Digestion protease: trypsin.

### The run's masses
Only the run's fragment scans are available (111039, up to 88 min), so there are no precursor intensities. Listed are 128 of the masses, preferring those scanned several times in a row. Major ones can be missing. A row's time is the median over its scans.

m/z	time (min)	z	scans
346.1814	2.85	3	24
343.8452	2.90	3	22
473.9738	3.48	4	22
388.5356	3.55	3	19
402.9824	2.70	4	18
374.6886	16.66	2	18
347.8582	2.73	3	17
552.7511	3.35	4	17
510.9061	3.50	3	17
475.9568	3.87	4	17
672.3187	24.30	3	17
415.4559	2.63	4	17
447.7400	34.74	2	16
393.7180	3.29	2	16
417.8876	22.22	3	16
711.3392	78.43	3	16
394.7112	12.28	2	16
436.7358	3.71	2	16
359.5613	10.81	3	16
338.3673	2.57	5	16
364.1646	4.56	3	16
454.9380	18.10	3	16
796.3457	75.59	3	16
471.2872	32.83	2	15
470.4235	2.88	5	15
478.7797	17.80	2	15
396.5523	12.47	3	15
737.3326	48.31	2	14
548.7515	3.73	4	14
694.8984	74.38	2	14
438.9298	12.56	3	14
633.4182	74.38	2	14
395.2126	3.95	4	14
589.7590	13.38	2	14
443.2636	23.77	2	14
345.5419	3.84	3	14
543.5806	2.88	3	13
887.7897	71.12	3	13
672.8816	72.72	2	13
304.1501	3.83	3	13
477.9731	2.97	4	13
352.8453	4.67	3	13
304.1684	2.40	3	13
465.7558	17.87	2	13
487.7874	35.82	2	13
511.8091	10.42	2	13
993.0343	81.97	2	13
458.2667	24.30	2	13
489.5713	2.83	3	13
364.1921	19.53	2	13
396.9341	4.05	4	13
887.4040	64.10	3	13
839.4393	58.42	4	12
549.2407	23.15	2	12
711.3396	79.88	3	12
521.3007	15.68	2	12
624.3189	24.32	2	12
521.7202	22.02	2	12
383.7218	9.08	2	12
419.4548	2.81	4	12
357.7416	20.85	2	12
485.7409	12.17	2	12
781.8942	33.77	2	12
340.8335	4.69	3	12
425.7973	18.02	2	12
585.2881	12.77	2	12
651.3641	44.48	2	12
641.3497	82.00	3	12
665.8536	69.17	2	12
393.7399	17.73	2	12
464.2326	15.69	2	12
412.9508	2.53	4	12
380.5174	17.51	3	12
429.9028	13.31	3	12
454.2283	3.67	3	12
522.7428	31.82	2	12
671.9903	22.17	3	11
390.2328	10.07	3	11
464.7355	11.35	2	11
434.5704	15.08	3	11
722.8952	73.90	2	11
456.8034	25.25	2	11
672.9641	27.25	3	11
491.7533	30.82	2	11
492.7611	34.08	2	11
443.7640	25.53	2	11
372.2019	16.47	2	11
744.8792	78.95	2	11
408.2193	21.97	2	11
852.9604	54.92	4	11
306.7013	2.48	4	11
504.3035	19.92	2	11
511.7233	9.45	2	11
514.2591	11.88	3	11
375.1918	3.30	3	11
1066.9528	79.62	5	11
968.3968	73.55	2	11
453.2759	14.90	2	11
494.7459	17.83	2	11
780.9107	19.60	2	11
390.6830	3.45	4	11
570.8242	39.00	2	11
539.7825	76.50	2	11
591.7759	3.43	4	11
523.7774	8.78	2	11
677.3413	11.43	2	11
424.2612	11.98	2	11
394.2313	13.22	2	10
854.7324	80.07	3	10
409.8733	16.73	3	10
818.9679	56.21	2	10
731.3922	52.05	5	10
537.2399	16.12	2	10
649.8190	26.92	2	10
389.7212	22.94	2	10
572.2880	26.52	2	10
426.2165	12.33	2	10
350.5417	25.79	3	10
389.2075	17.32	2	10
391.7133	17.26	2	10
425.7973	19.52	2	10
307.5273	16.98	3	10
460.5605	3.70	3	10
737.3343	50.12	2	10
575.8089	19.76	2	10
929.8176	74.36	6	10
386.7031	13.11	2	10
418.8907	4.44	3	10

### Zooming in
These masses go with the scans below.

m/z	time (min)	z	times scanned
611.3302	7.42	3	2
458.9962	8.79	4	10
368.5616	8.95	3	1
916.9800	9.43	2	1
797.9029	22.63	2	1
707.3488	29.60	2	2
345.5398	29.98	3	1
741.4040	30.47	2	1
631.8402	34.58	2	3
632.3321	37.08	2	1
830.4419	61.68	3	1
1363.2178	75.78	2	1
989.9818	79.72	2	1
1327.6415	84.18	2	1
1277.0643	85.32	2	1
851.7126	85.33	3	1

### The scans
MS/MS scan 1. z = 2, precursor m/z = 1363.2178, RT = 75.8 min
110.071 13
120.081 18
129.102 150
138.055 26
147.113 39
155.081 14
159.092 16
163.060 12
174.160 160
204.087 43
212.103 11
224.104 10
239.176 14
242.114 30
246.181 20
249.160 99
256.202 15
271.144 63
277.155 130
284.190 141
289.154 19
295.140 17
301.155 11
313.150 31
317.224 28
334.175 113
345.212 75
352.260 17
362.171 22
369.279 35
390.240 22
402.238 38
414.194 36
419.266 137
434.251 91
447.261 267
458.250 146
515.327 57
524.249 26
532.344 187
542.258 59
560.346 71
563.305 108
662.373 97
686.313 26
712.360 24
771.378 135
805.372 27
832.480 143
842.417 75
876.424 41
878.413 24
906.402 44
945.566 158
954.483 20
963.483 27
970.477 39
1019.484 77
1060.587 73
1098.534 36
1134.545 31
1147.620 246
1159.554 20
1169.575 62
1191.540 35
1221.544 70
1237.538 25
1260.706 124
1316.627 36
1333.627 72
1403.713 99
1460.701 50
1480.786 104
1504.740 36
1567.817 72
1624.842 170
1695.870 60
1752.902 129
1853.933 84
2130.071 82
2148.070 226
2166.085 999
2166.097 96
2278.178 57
Plausible peptides:
1) LYLGLPGSATGAGSGYISDLGLVESTVK (prob. 99%)
Annotated peaks:
* 129.102 = y1-H2O+
* 147.113 = y1+
* 224.104 = int. PGS-H2O
* 242.114 = int. PGS
* 246.181 = y2+
* 249.160 = a2+
* 277.155 = b2+
* 313.150 = int. PGSA
* 334.175 = int. YLG
* 390.240 = b3+
* 419.266 = a4+
* 447.261 = b4+
* 560.346 = b5+
* 563.305 = y5+
* 662.373 = y6+
* 832.480 = y8+
* 945.566 = y9+
* 954.483 = y20-NH3++
* 1060.587 = y10+
* 1147.620 = y11+
* 1260.706 = y12+
* 1480.786 = y14+
* 1567.817 = y15+
* 1624.842 = y16+
* 1695.870 = y17+
* 1752.902 = y18+
* 1853.933 = y19+
* 2148.070 = y23-H2O+
* 2166.097 = y23+

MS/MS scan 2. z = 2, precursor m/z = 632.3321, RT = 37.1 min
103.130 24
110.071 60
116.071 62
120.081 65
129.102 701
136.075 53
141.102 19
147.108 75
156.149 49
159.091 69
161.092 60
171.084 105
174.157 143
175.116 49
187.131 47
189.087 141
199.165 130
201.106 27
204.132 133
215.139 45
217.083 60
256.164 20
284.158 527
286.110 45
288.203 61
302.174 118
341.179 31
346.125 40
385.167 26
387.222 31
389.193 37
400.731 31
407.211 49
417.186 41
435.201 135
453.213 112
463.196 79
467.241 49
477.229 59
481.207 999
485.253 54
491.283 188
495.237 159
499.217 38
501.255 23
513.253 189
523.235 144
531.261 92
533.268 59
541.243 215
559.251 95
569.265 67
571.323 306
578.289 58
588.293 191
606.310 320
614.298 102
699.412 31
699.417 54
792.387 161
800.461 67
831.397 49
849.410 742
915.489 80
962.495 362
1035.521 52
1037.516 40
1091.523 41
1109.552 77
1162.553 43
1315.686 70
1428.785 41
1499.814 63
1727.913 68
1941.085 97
Plausible peptides:
1) STIIGWN[Deamidated]STVGK (prob. 99%)
Annotated peaks:
* 129.102 = y1-H2O+
* 159.091 = imm. W
* 161.092 = a2+
* 189.087 = b2+
* 204.132 = y2+
* 284.158 = b3-H2O+
* 302.174 = b3+
* 387.222 = y4-NH3+
* 491.283 = y5+
* 606.310 = y6+
* 792.387 = y7+
* 831.397 = y8-H2O+
* 849.410 = y8+
* 962.495 = y9+

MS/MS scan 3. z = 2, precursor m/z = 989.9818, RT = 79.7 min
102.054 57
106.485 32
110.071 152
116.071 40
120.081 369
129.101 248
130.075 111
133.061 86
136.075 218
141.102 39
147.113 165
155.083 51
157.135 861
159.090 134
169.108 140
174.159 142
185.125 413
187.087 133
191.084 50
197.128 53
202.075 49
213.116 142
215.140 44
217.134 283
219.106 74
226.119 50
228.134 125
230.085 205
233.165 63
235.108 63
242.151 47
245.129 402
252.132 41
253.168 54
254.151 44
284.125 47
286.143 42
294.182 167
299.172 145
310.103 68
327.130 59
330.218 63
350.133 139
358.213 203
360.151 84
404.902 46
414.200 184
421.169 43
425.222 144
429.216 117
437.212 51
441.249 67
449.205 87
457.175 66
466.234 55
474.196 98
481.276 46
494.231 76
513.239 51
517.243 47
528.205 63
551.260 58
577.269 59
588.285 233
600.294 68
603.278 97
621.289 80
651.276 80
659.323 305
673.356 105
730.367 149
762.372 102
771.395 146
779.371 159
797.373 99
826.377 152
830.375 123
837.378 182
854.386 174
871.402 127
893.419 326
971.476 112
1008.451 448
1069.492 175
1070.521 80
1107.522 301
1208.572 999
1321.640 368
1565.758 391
Plausible peptides:
1) AINDPFITVDYAAYMFK (prob. 99%)
Annotated peaks:
* 120.081 = imm. F
* 129.101 = y1-H2O+
* 136.075 = imm. Y
* 147.113 = y1+
* 157.135 = a2+
* 197.128 = int. IT-H2O
* 215.140 = int. IT
* 217.134 = int. PF-CO
* 228.134 = int. IN
* 235.108 = int. YA
* 245.129 = int. PF
* 294.182 = y2+
* 299.172 = b3+
* 327.130 = int. NDP
* 350.133 = int. DYA
* 358.213 = int. PFI
* 414.200 = b4+
* 421.169 = int. DYAA
* 425.222 = y3+
* 449.205 = int. VDYA
* 474.196 = int. NDPF
* 494.231 = b5-NH3+
* 588.285 = y4+
* 659.323 = y5+
* 673.356 = int. PFITVD
* 730.367 = y6+
* 771.395 = b7+
* 893.419 = y7+
* 1008.451 = y8+
* 1107.522 = y9+
* 1208.572 = y10+
* 1321.640 = y11+
* 1565.758 = y13+

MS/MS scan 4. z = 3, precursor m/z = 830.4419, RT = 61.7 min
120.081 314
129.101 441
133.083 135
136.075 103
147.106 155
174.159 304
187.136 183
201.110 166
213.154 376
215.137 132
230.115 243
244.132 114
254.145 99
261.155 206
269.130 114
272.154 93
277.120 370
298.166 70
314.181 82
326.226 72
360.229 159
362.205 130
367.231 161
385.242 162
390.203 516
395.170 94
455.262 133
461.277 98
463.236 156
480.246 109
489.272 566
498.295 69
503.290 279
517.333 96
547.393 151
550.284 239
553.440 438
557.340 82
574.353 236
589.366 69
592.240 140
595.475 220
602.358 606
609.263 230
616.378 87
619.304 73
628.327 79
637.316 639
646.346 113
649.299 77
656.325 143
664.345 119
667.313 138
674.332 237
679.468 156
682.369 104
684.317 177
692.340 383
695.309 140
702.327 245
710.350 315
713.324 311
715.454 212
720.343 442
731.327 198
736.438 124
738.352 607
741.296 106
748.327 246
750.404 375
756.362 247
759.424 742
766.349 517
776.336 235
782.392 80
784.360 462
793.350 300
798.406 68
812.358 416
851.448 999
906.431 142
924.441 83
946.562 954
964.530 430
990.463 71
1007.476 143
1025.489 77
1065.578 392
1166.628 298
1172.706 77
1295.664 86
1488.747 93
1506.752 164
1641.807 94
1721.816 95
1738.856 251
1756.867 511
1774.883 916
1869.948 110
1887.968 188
Plausible peptides:
1) VLFEIIPNGPNETTITLSSTTNK (prob. 99%)
Annotated peaks:
* 120.081 = imm. F
* 129.101 = y1-H2O+
* 244.132 = y2-NH3+
* 261.155 = y2+
* 360.229 = b3+
* 362.205 = y3+
* 390.203 = int. LFE
* 461.277 = a4+
* 489.272 = b4+
* 503.290 = int. LFEI
* 550.284 = y5+
* 602.358 = b5+
* 609.263 = int. PNGPNE
* 619.304 = y6-H2O+
* 637.316 = y6+
* 656.325 = int. PNETTI
* 750.404 = y7+
* 782.392 = y15++
* 851.448 = y8+
* 964.530 = y9+
* 1065.578 = y10+
* 1166.628 = y11+
* 1295.664 = y12+
* 1488.747 = y14-H2O+
* 1506.752 = y14+
* 1756.867 = y17-H2O+
* 1774.883 = y17+
* 1869.948 = y18-H2O+
* 1887.968 = y18+

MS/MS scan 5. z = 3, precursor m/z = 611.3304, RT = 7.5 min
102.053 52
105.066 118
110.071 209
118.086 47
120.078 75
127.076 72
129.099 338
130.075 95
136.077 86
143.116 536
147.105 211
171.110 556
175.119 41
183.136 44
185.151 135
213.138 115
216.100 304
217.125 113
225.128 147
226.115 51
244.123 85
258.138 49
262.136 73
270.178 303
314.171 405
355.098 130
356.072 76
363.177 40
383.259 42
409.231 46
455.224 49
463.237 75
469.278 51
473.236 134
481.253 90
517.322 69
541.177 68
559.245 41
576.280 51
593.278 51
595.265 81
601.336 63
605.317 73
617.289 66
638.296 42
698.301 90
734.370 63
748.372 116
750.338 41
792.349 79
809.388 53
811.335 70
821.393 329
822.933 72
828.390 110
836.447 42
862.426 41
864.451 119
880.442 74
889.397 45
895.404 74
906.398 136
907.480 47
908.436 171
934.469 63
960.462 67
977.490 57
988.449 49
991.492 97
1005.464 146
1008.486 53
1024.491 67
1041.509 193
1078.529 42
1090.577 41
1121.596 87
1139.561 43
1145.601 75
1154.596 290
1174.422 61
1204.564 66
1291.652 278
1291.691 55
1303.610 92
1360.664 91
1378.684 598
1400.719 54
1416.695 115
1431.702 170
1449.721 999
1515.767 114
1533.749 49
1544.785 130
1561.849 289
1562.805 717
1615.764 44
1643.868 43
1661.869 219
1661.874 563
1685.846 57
Plausible peptides:
1) AVVLASHLGRPNGSPNDK (prob. 99%)
Annotated peaks:
* 110.071 = imm. H
* 143.116 = a2+
* 171.110 = b2+
* 262.136 = y2+
* 270.178 = b3+
* 455.224 = y4-H2O+
* 473.236 = y4+
* 617.289 = y6+
* 822.933 = y16-NH3++
* 828.390 = y8+
* 1024.491 = y10-NH3+
* 1041.509 = y10+
* 1154.596 = y11+
* 1291.652 = y12+
* 1360.664 = y13-H2O+
* 1378.684 = y13+
* 1431.702 = y14-H2O+
* 1449.721 = y14+
* 1544.785 = y15-H2O+
* 1562.805 = y15+
* 1643.868 = y16-H2O+
* 1661.874 = y16+

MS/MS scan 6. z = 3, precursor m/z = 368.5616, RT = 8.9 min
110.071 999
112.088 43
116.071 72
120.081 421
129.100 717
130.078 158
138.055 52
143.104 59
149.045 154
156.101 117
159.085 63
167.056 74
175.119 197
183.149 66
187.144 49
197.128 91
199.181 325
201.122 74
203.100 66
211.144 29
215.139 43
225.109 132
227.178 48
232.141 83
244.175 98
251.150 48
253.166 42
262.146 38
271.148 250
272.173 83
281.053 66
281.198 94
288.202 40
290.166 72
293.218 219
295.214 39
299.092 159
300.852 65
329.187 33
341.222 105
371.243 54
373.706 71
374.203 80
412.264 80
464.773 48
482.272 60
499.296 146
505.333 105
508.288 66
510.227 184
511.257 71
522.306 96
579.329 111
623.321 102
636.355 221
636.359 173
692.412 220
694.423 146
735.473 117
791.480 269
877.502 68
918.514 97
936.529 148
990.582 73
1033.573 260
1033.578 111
Plausible peptides:
1) LLLQHQVPR (prob. 99%)
Annotated peaks:
* 110.071 = imm. H
* 112.088 = imm. R-NH3
* 175.119 = y1+
* 199.181 = a2+
* 227.178 = b2+
* 272.173 = y2+
* 371.243 = y3+
* 374.203 = y6-NH3++
* 482.272 = y4-NH3+
* 499.296 = y4+
* 636.359 = y5+
* 877.502 = y7+
* 990.582 = y8+

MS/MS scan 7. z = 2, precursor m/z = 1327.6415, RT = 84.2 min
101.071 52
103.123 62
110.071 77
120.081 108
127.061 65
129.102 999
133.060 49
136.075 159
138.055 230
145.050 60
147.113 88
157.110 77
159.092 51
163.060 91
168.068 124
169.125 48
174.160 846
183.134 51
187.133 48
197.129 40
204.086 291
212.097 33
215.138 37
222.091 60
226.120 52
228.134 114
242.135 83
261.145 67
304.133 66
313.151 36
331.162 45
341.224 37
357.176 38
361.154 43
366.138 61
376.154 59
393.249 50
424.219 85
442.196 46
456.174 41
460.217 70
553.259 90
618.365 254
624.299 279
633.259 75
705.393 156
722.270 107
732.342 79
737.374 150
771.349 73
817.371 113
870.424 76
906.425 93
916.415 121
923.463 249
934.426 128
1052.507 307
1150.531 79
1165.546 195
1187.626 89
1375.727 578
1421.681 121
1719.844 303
Plausible peptides:
1) TTGAEM[Oxidation]DLVSEQPLIEWLAENYK with an M+1 precursor (prob. 99%)
Annotated peaks:
* 101.071 = imm. Q
* 129.102 = y1-H2O+
* 136.075 = imm. Y
* 147.113 = y1+
* 159.092 = imm. W
* 313.151 = b4-H2O+
* 331.162 = b4+
* 376.154 = int. M[Oxidation]DL
* 424.219 = y3+
* 442.196 = b5-H2O+
* 553.259 = y4+
* 624.299 = y5+
* 722.270 = b7+
* 771.349 = b8-CH4SO+
* 870.424 = b9-CH4SO+
* 906.425 = a9+
* 916.415 = b9-H2O+
* 923.463 = y7+
* 934.426 = b9+
* 1052.507 = y8+
* 1375.727 = y11+
* 1719.844 = y14+

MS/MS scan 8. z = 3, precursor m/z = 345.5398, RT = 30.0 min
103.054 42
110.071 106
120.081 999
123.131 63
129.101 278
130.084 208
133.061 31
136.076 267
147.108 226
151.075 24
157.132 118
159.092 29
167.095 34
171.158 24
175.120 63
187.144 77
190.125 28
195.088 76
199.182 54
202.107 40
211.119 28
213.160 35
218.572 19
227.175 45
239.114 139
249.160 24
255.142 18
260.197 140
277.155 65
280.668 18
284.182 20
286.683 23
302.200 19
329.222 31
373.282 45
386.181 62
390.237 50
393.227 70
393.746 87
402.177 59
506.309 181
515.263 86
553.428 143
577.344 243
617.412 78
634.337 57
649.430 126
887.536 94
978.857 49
Plausible peptides:
1) FTHYLLLK (prob. 99%)
Annotated peaks:
* 110.071 = imm. H
* 120.081 = imm. F
* 129.101 = y1-H2O+
* 130.084 = y1-NH3+
* 136.076 = imm. Y
* 187.144 = y3++
* 199.182 = int. LL-CO
* 211.119 = int. TH-CO
* 227.175 = int. LL
* 239.114 = int. TH
* 249.160 = int. YL-CO
* 260.197 = y2+
* 277.155 = int. YL
* 373.282 = y3+
* 386.181 = b3+
* 390.237 = int. YLL
* 393.746 = y6++
* 402.177 = int. THY
* 515.263 = int. THYL
* 649.430 = y5+
* 887.536 = y7+

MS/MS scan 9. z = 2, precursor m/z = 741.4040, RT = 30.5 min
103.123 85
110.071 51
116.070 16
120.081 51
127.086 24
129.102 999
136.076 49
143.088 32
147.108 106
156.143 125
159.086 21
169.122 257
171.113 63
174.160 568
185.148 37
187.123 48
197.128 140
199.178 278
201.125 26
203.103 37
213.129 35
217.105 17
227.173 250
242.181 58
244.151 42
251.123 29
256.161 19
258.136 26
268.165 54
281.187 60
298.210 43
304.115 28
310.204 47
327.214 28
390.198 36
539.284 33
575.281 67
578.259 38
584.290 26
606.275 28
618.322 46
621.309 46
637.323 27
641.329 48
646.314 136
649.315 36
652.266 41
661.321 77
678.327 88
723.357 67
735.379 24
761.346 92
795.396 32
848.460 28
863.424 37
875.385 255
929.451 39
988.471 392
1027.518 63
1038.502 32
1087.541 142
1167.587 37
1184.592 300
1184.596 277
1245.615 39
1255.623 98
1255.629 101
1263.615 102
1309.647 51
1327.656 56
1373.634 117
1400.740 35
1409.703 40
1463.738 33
Plausible peptides:
1) LIAPVLNDANANEK (prob. 99%)
Annotated peaks:
* 129.102 = y1-H2O+
* 199.178 = a2+
* 227.173 = b2+
* 268.165 = int. APV
* 298.210 = b3+
* 390.198 = y3+
* 539.284 = int. PVLND
* 575.281 = y5+
* 584.290 = y11-NH3++
* 646.314 = y6+
* 761.346 = y7+
* 875.385 = y8+
* 988.471 = y9+
* 1087.541 = y10+
* 1184.592 = y11+
* 1255.629 = y12+

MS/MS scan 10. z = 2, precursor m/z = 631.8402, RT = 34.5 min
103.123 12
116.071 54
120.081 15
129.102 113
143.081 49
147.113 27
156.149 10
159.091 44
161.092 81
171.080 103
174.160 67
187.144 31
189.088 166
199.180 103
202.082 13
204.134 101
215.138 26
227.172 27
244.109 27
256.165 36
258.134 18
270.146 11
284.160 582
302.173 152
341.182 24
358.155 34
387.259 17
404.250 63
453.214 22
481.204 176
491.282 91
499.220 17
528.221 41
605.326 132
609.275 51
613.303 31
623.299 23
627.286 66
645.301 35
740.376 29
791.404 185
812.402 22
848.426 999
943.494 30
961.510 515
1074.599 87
Relative to scan 2, this peptide measures about 0.98 Da lighter. Shared peaks include that scan's b2+, b3+, y2+ and y5+. Moved by the same mass: that scan's y6+ to 605.326, y7+ to 791.404, y8+ to 848.426, y9+ to 961.510.
Plausible peptides:
1) STIIGWNSTVGK (prob. 99%)
Annotated peaks:
* 129.102 = y1-H2O+
* 147.113 = y1+
* 159.091 = imm. W
* 161.092 = a2+
* 187.144 = int. TI-CO
* 189.088 = b2+
* 202.082 = int. NS
* 204.134 = y2+
* 215.138 = int. TI
* 244.109 = int. GW
* 284.160 = b3-H2O+
* 302.173 = b3+
* 404.250 = y4+
* 491.282 = y5+
* 605.326 = y6+
* 791.404 = y7+
* 848.426 = y8+
* 943.494 = y9-H2O+
* 961.510 = y9+
* 1074.599 = y10+

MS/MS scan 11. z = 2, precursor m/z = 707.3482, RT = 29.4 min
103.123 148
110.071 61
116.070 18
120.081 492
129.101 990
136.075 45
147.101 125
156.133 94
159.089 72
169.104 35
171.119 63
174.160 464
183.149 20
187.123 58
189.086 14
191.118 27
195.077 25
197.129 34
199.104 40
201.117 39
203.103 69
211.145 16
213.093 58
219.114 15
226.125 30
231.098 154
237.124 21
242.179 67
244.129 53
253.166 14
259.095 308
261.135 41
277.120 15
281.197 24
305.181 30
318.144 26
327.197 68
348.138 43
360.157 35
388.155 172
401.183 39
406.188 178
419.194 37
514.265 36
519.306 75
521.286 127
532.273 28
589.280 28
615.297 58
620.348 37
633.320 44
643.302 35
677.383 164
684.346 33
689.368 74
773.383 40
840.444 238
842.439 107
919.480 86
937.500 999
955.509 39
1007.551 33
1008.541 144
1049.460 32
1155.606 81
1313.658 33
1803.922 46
Plausible peptides:
1) EEFAPYGTITSAK (prob. 99%)
Annotated peaks:
* 120.081 = imm. F
* 129.101 = y1-H2O+
* 136.075 = imm. Y
* 189.086 = int. TS
* 191.118 = int. FA-CO
* 219.114 = int. FA
* 231.098 = a2+
* 259.095 = b2+
* 277.120 = int. EF
* 305.181 = y3+
* 318.144 = int. PYG
* 388.155 = b3-H2O+
* 419.194 = int. PYGT
* 519.306 = y5+
* 532.273 = int. PYGTI
* 633.320 = int. PYGTIT
* 677.383 = y7+
* 840.444 = y8+
* 919.480 = y9-H2O+
* 937.500 = y9+
* 1008.541 = y10+
* 1155.606 = y11+

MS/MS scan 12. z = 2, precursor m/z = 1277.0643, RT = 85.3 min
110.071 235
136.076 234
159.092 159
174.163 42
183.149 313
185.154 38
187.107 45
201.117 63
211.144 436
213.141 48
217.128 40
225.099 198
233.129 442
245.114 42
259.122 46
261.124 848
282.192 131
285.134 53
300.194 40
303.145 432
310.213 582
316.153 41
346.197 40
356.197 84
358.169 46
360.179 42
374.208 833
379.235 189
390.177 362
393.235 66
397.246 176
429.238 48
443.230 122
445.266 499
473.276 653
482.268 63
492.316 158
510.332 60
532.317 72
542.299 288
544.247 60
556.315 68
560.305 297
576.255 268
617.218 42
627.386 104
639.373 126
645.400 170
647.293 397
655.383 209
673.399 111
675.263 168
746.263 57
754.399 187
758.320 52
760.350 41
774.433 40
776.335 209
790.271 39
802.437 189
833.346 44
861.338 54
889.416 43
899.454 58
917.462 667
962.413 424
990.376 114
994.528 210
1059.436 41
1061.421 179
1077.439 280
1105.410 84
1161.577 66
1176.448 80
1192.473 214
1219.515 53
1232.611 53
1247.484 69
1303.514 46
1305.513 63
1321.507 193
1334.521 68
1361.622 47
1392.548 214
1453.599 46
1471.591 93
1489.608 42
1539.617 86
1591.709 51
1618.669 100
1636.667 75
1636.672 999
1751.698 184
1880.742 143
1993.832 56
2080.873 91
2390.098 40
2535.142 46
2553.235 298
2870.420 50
Plausible peptides:
1) YPIVSIEDPFAEDDWEAWSHF (prob. 99%)
Annotated peaks:
* 110.071 = imm. H
* 136.076 = imm. Y
* 159.092 = imm. W
* 183.149 = int. PI-CO
* 187.107 = int. VS
* 211.144 = int. PI
* 225.099 = int. SH
* 233.129 = a2+
* 261.124 = b2+
* 285.134 = y2-H2O+
* 300.194 = int. IVS
* 303.145 = y2+
* 310.213 = int. PIV
* 356.197 = b3-H2O+
* 374.208 = b3+
* 390.177 = y3+
* 397.246 = int. PIVS
* 429.238 = int. VSIE
* 473.276 = b4+
* 510.332 = int. PIVSI
* 532.317 = a5+
* 542.299 = b5-H2O+
* 560.305 = b5+
* 576.255 = y4+
* 639.373 = int. PIVSIE
* 645.400 = a6+
* 647.293 = y5+
* 655.383 = b6-H2O+
* 673.399 = b6+
* 675.263 = int. PFAEDD
* 758.320 = y6-H2O+
* 776.335 = y6+
* 802.437 = b7+
* 899.454 = b8-H2O+
* 917.462 = b8+
* 962.413 = y7+
* 1059.436 = y8-H2O+
* 1077.439 = y8+
* 1161.577 = b10+
* 1192.473 = y9+
* 1232.611 = b11+
* 1303.514 = y10-H2O+
* 1321.507 = y10+
* 1392.548 = y11+
* 1539.617 = y12+
* 1591.709 = b14+
* 1618.669 = y13-H2O+
* 1636.672 = y13+
* 1751.698 = y14+
* 1880.742 = y15+
* 1993.832 = y16+
* 2080.873 = y17+

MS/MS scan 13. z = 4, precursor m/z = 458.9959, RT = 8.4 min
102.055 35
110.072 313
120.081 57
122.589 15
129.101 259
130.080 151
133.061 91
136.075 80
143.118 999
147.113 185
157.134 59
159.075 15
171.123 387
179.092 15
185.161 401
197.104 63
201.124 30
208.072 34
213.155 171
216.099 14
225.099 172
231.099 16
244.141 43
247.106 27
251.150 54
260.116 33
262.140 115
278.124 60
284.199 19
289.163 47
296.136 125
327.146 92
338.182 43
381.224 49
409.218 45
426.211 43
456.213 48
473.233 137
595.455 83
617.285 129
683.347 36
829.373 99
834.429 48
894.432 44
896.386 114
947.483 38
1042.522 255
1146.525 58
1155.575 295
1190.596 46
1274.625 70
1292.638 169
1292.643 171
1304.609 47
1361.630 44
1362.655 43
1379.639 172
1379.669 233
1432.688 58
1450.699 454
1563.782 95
Relative to scan 5, the neutral mass is about 0.99 Da heavier. The peaks in common include scan 5's y2+, y4+ and y6+. Shifted by that mass: that scan's y8+ to 829.373, y11+ to 1155.575, y12+ to 1292.638, y13+ to 1379.669, y14+ to 1450.699.
Plausible peptides:
1) AVVLASHLGRPN[Deamidated]GSPNDK (prob. 98%)
Annotated peaks:
* 110.072 = imm. H
* 129.101 = y1-H2O+
* 143.118 = a2+
* 147.113 = y1+
* 159.075 = int. AS
* 197.104 = int. SH-CO
* 225.099 = int. SH
* 251.150 = int. HL
* 262.140 = y2+
* 278.124 = int. ASH-H2O
* 284.199 = int. VLA
* 296.136 = int. ASH
* 338.182 = int. SHL
* 409.218 = int. LASH
* 426.211 = int. GRPN[Deamidated]
* 456.213 = y4-NH3+
* 473.233 = y4+
* 617.285 = y6+
* 829.373 = y8+
* 1155.575 = y11+
* 1274.625 = y12-H2O+
* 1292.638 = y12+
* 1361.630 = y13-H2O+
* 1362.655 = y13-NH3+
* 1379.669 = y13+
* 1432.688 = y14-H2O+
* 1450.699 = y14+
* 1563.782 = y15+

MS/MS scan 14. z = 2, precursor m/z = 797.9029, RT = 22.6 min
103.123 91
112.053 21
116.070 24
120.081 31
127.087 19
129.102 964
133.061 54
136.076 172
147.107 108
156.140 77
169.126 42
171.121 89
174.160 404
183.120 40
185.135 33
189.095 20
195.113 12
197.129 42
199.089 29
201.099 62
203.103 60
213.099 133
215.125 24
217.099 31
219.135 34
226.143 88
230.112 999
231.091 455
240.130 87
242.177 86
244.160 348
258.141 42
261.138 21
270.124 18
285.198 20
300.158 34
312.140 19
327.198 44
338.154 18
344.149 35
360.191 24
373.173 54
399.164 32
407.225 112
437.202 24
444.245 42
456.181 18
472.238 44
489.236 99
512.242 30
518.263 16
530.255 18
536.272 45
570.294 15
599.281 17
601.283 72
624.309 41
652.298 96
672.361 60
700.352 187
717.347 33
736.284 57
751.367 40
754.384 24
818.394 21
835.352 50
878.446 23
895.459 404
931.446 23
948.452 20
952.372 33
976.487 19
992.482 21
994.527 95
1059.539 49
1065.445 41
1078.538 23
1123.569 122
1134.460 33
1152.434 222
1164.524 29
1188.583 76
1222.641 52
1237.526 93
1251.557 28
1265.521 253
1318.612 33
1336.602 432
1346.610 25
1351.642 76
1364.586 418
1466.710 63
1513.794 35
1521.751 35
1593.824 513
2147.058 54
Plausible peptides:
1) KEDVEVPVYEYPK (prob. 99%)
Annotated peaks:
* 129.102 = y1-H2O+
* 136.076 = imm. Y
* 373.173 = b3+
* 407.225 = y3+
* 444.245 = a4+
* 472.238 = b4+
* 518.263 = y4-H2O+
* 536.272 = y4+
* 601.283 = b5+
* 672.361 = a6+
* 700.352 = b6+
* 895.459 = y7+
* 994.527 = y8+
* 1059.539 = b9+
* 1123.569 = y9+
* 1188.583 = b10+
* 1222.641 = y10+
* 1351.642 = b11+
* 1466.710 = y12+

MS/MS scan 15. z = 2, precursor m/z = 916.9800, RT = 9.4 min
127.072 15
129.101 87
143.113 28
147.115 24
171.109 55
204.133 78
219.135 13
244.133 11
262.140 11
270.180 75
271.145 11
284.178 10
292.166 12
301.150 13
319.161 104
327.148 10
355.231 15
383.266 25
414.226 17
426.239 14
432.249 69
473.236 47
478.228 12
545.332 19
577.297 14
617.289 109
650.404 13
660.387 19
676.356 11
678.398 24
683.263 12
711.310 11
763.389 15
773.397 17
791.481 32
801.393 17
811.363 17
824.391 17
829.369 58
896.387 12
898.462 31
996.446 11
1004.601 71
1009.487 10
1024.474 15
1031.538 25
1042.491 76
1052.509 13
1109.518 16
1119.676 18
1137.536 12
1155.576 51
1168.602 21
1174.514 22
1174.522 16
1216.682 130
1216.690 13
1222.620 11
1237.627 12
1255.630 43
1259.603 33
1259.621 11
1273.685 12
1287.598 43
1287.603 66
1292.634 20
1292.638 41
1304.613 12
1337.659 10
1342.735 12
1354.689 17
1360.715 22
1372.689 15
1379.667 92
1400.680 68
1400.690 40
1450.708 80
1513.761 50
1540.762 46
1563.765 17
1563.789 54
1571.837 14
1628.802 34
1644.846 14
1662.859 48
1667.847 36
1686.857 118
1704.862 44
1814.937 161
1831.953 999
Same neutral mass as scan 13, at another charge. Recurring here: that scan's y4+, y6+, y8+, y11+, y12+, y13+, y14+ and y15+.
Plausible peptides:
1) AVVLASHLGRPN[Deamidated]GSPNDK (prob. 99%)
Annotated peaks:
* 129.101 = y1-H2O+
* 147.115 = y1+
* 244.133 = y2-H2O+
* 262.140 = y2+
* 270.180 = b3+
* 383.266 = b4+
* 473.236 = y4+
* 617.289 = y6+
* 650.404 = a7+
* 660.387 = b7-H2O+
* 678.398 = b7+
* 773.397 = y15-H2O++
* 791.481 = b8+
* 811.363 = y8-H2O+
* 829.369 = y8+
* 1004.601 = b10+
* 1024.474 = y10-H2O+
* 1042.491 = y10+
* 1155.576 = y11+
* 1216.682 = b12+
* 1292.634 = y12+
* 1342.735 = b14-H2O+
* 1379.667 = y13+
* 1450.708 = y14+
* 1563.789 = y15+
* 1571.837 = b16+
* 1644.846 = y16-H2O+
* 1662.859 = y16+
* 1686.857 = b17+

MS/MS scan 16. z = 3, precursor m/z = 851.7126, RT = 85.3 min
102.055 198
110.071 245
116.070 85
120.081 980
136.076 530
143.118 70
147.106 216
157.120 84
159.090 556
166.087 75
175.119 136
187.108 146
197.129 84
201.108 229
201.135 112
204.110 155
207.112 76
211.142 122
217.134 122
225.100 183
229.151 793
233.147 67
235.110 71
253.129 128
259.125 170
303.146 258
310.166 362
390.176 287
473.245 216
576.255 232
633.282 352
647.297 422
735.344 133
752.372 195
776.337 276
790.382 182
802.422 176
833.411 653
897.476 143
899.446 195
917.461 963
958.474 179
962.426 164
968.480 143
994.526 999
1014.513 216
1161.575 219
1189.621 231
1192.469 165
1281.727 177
The same neutral mass as scan 12, at another charge and at about the same time. Shared peaks include scan 12's b10+, y2+, y3+, y4+, y5+, y6+, y7+ and y9+.
Plausible peptides:
1) YPIVSIEDPFAEDDWEAWSHF (prob. 99%)
Annotated peaks:
* 102.055 = imm. E
* 110.071 = imm. H
* 120.081 = imm. F
* 136.076 = imm. Y
* 159.090 = imm. W
* 166.087 = y1+
* 187.108 = int. VS
* 211.142 = int. PI
* 225.100 = int. SH
* 303.146 = y2+
* 390.176 = y3+
* 576.255 = y4+
* 647.297 = y5+
* 776.337 = y6+
* 899.446 = b8-H2O+
* 917.461 = b8+
* 962.426 = y7+
* 1014.513 = b9+
* 1161.575 = b10+
* 1192.469 = y9+

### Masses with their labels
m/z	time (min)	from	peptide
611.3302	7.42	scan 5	AVVLASHLGRPNGSPNDK
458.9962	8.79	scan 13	AVVLASHLGRPN[Deamidated]GSPNDK
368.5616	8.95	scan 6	LLLQHQVPR
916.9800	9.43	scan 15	AVVLASHLGRPN[Deamidated]GSPNDK
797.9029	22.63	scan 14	KEDVEVPVYEYPK
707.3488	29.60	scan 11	EEFAPYGTITSAK
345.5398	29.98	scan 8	FTHYLLLK
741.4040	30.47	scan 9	LIAPVLNDANANEK
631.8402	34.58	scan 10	STIIGWNSTVGK
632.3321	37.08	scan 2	STIIGWN[Deamidated]STVGK
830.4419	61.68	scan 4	VLFEIIPNGPNETTITLSSTTNK
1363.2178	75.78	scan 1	LYLGLPGSATGAGSGYISDLGLVESTVK
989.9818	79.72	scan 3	AINDPFITVDYAAYMFK
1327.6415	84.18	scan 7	TTGAEM[Oxidation]DLVSEQPLIEWLAENYK with an M+1 precursor
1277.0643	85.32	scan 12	YPIVSIEDPFAEDDWEAWSHF
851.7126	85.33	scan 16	YPIVSIEDPFAEDDWEAWSHF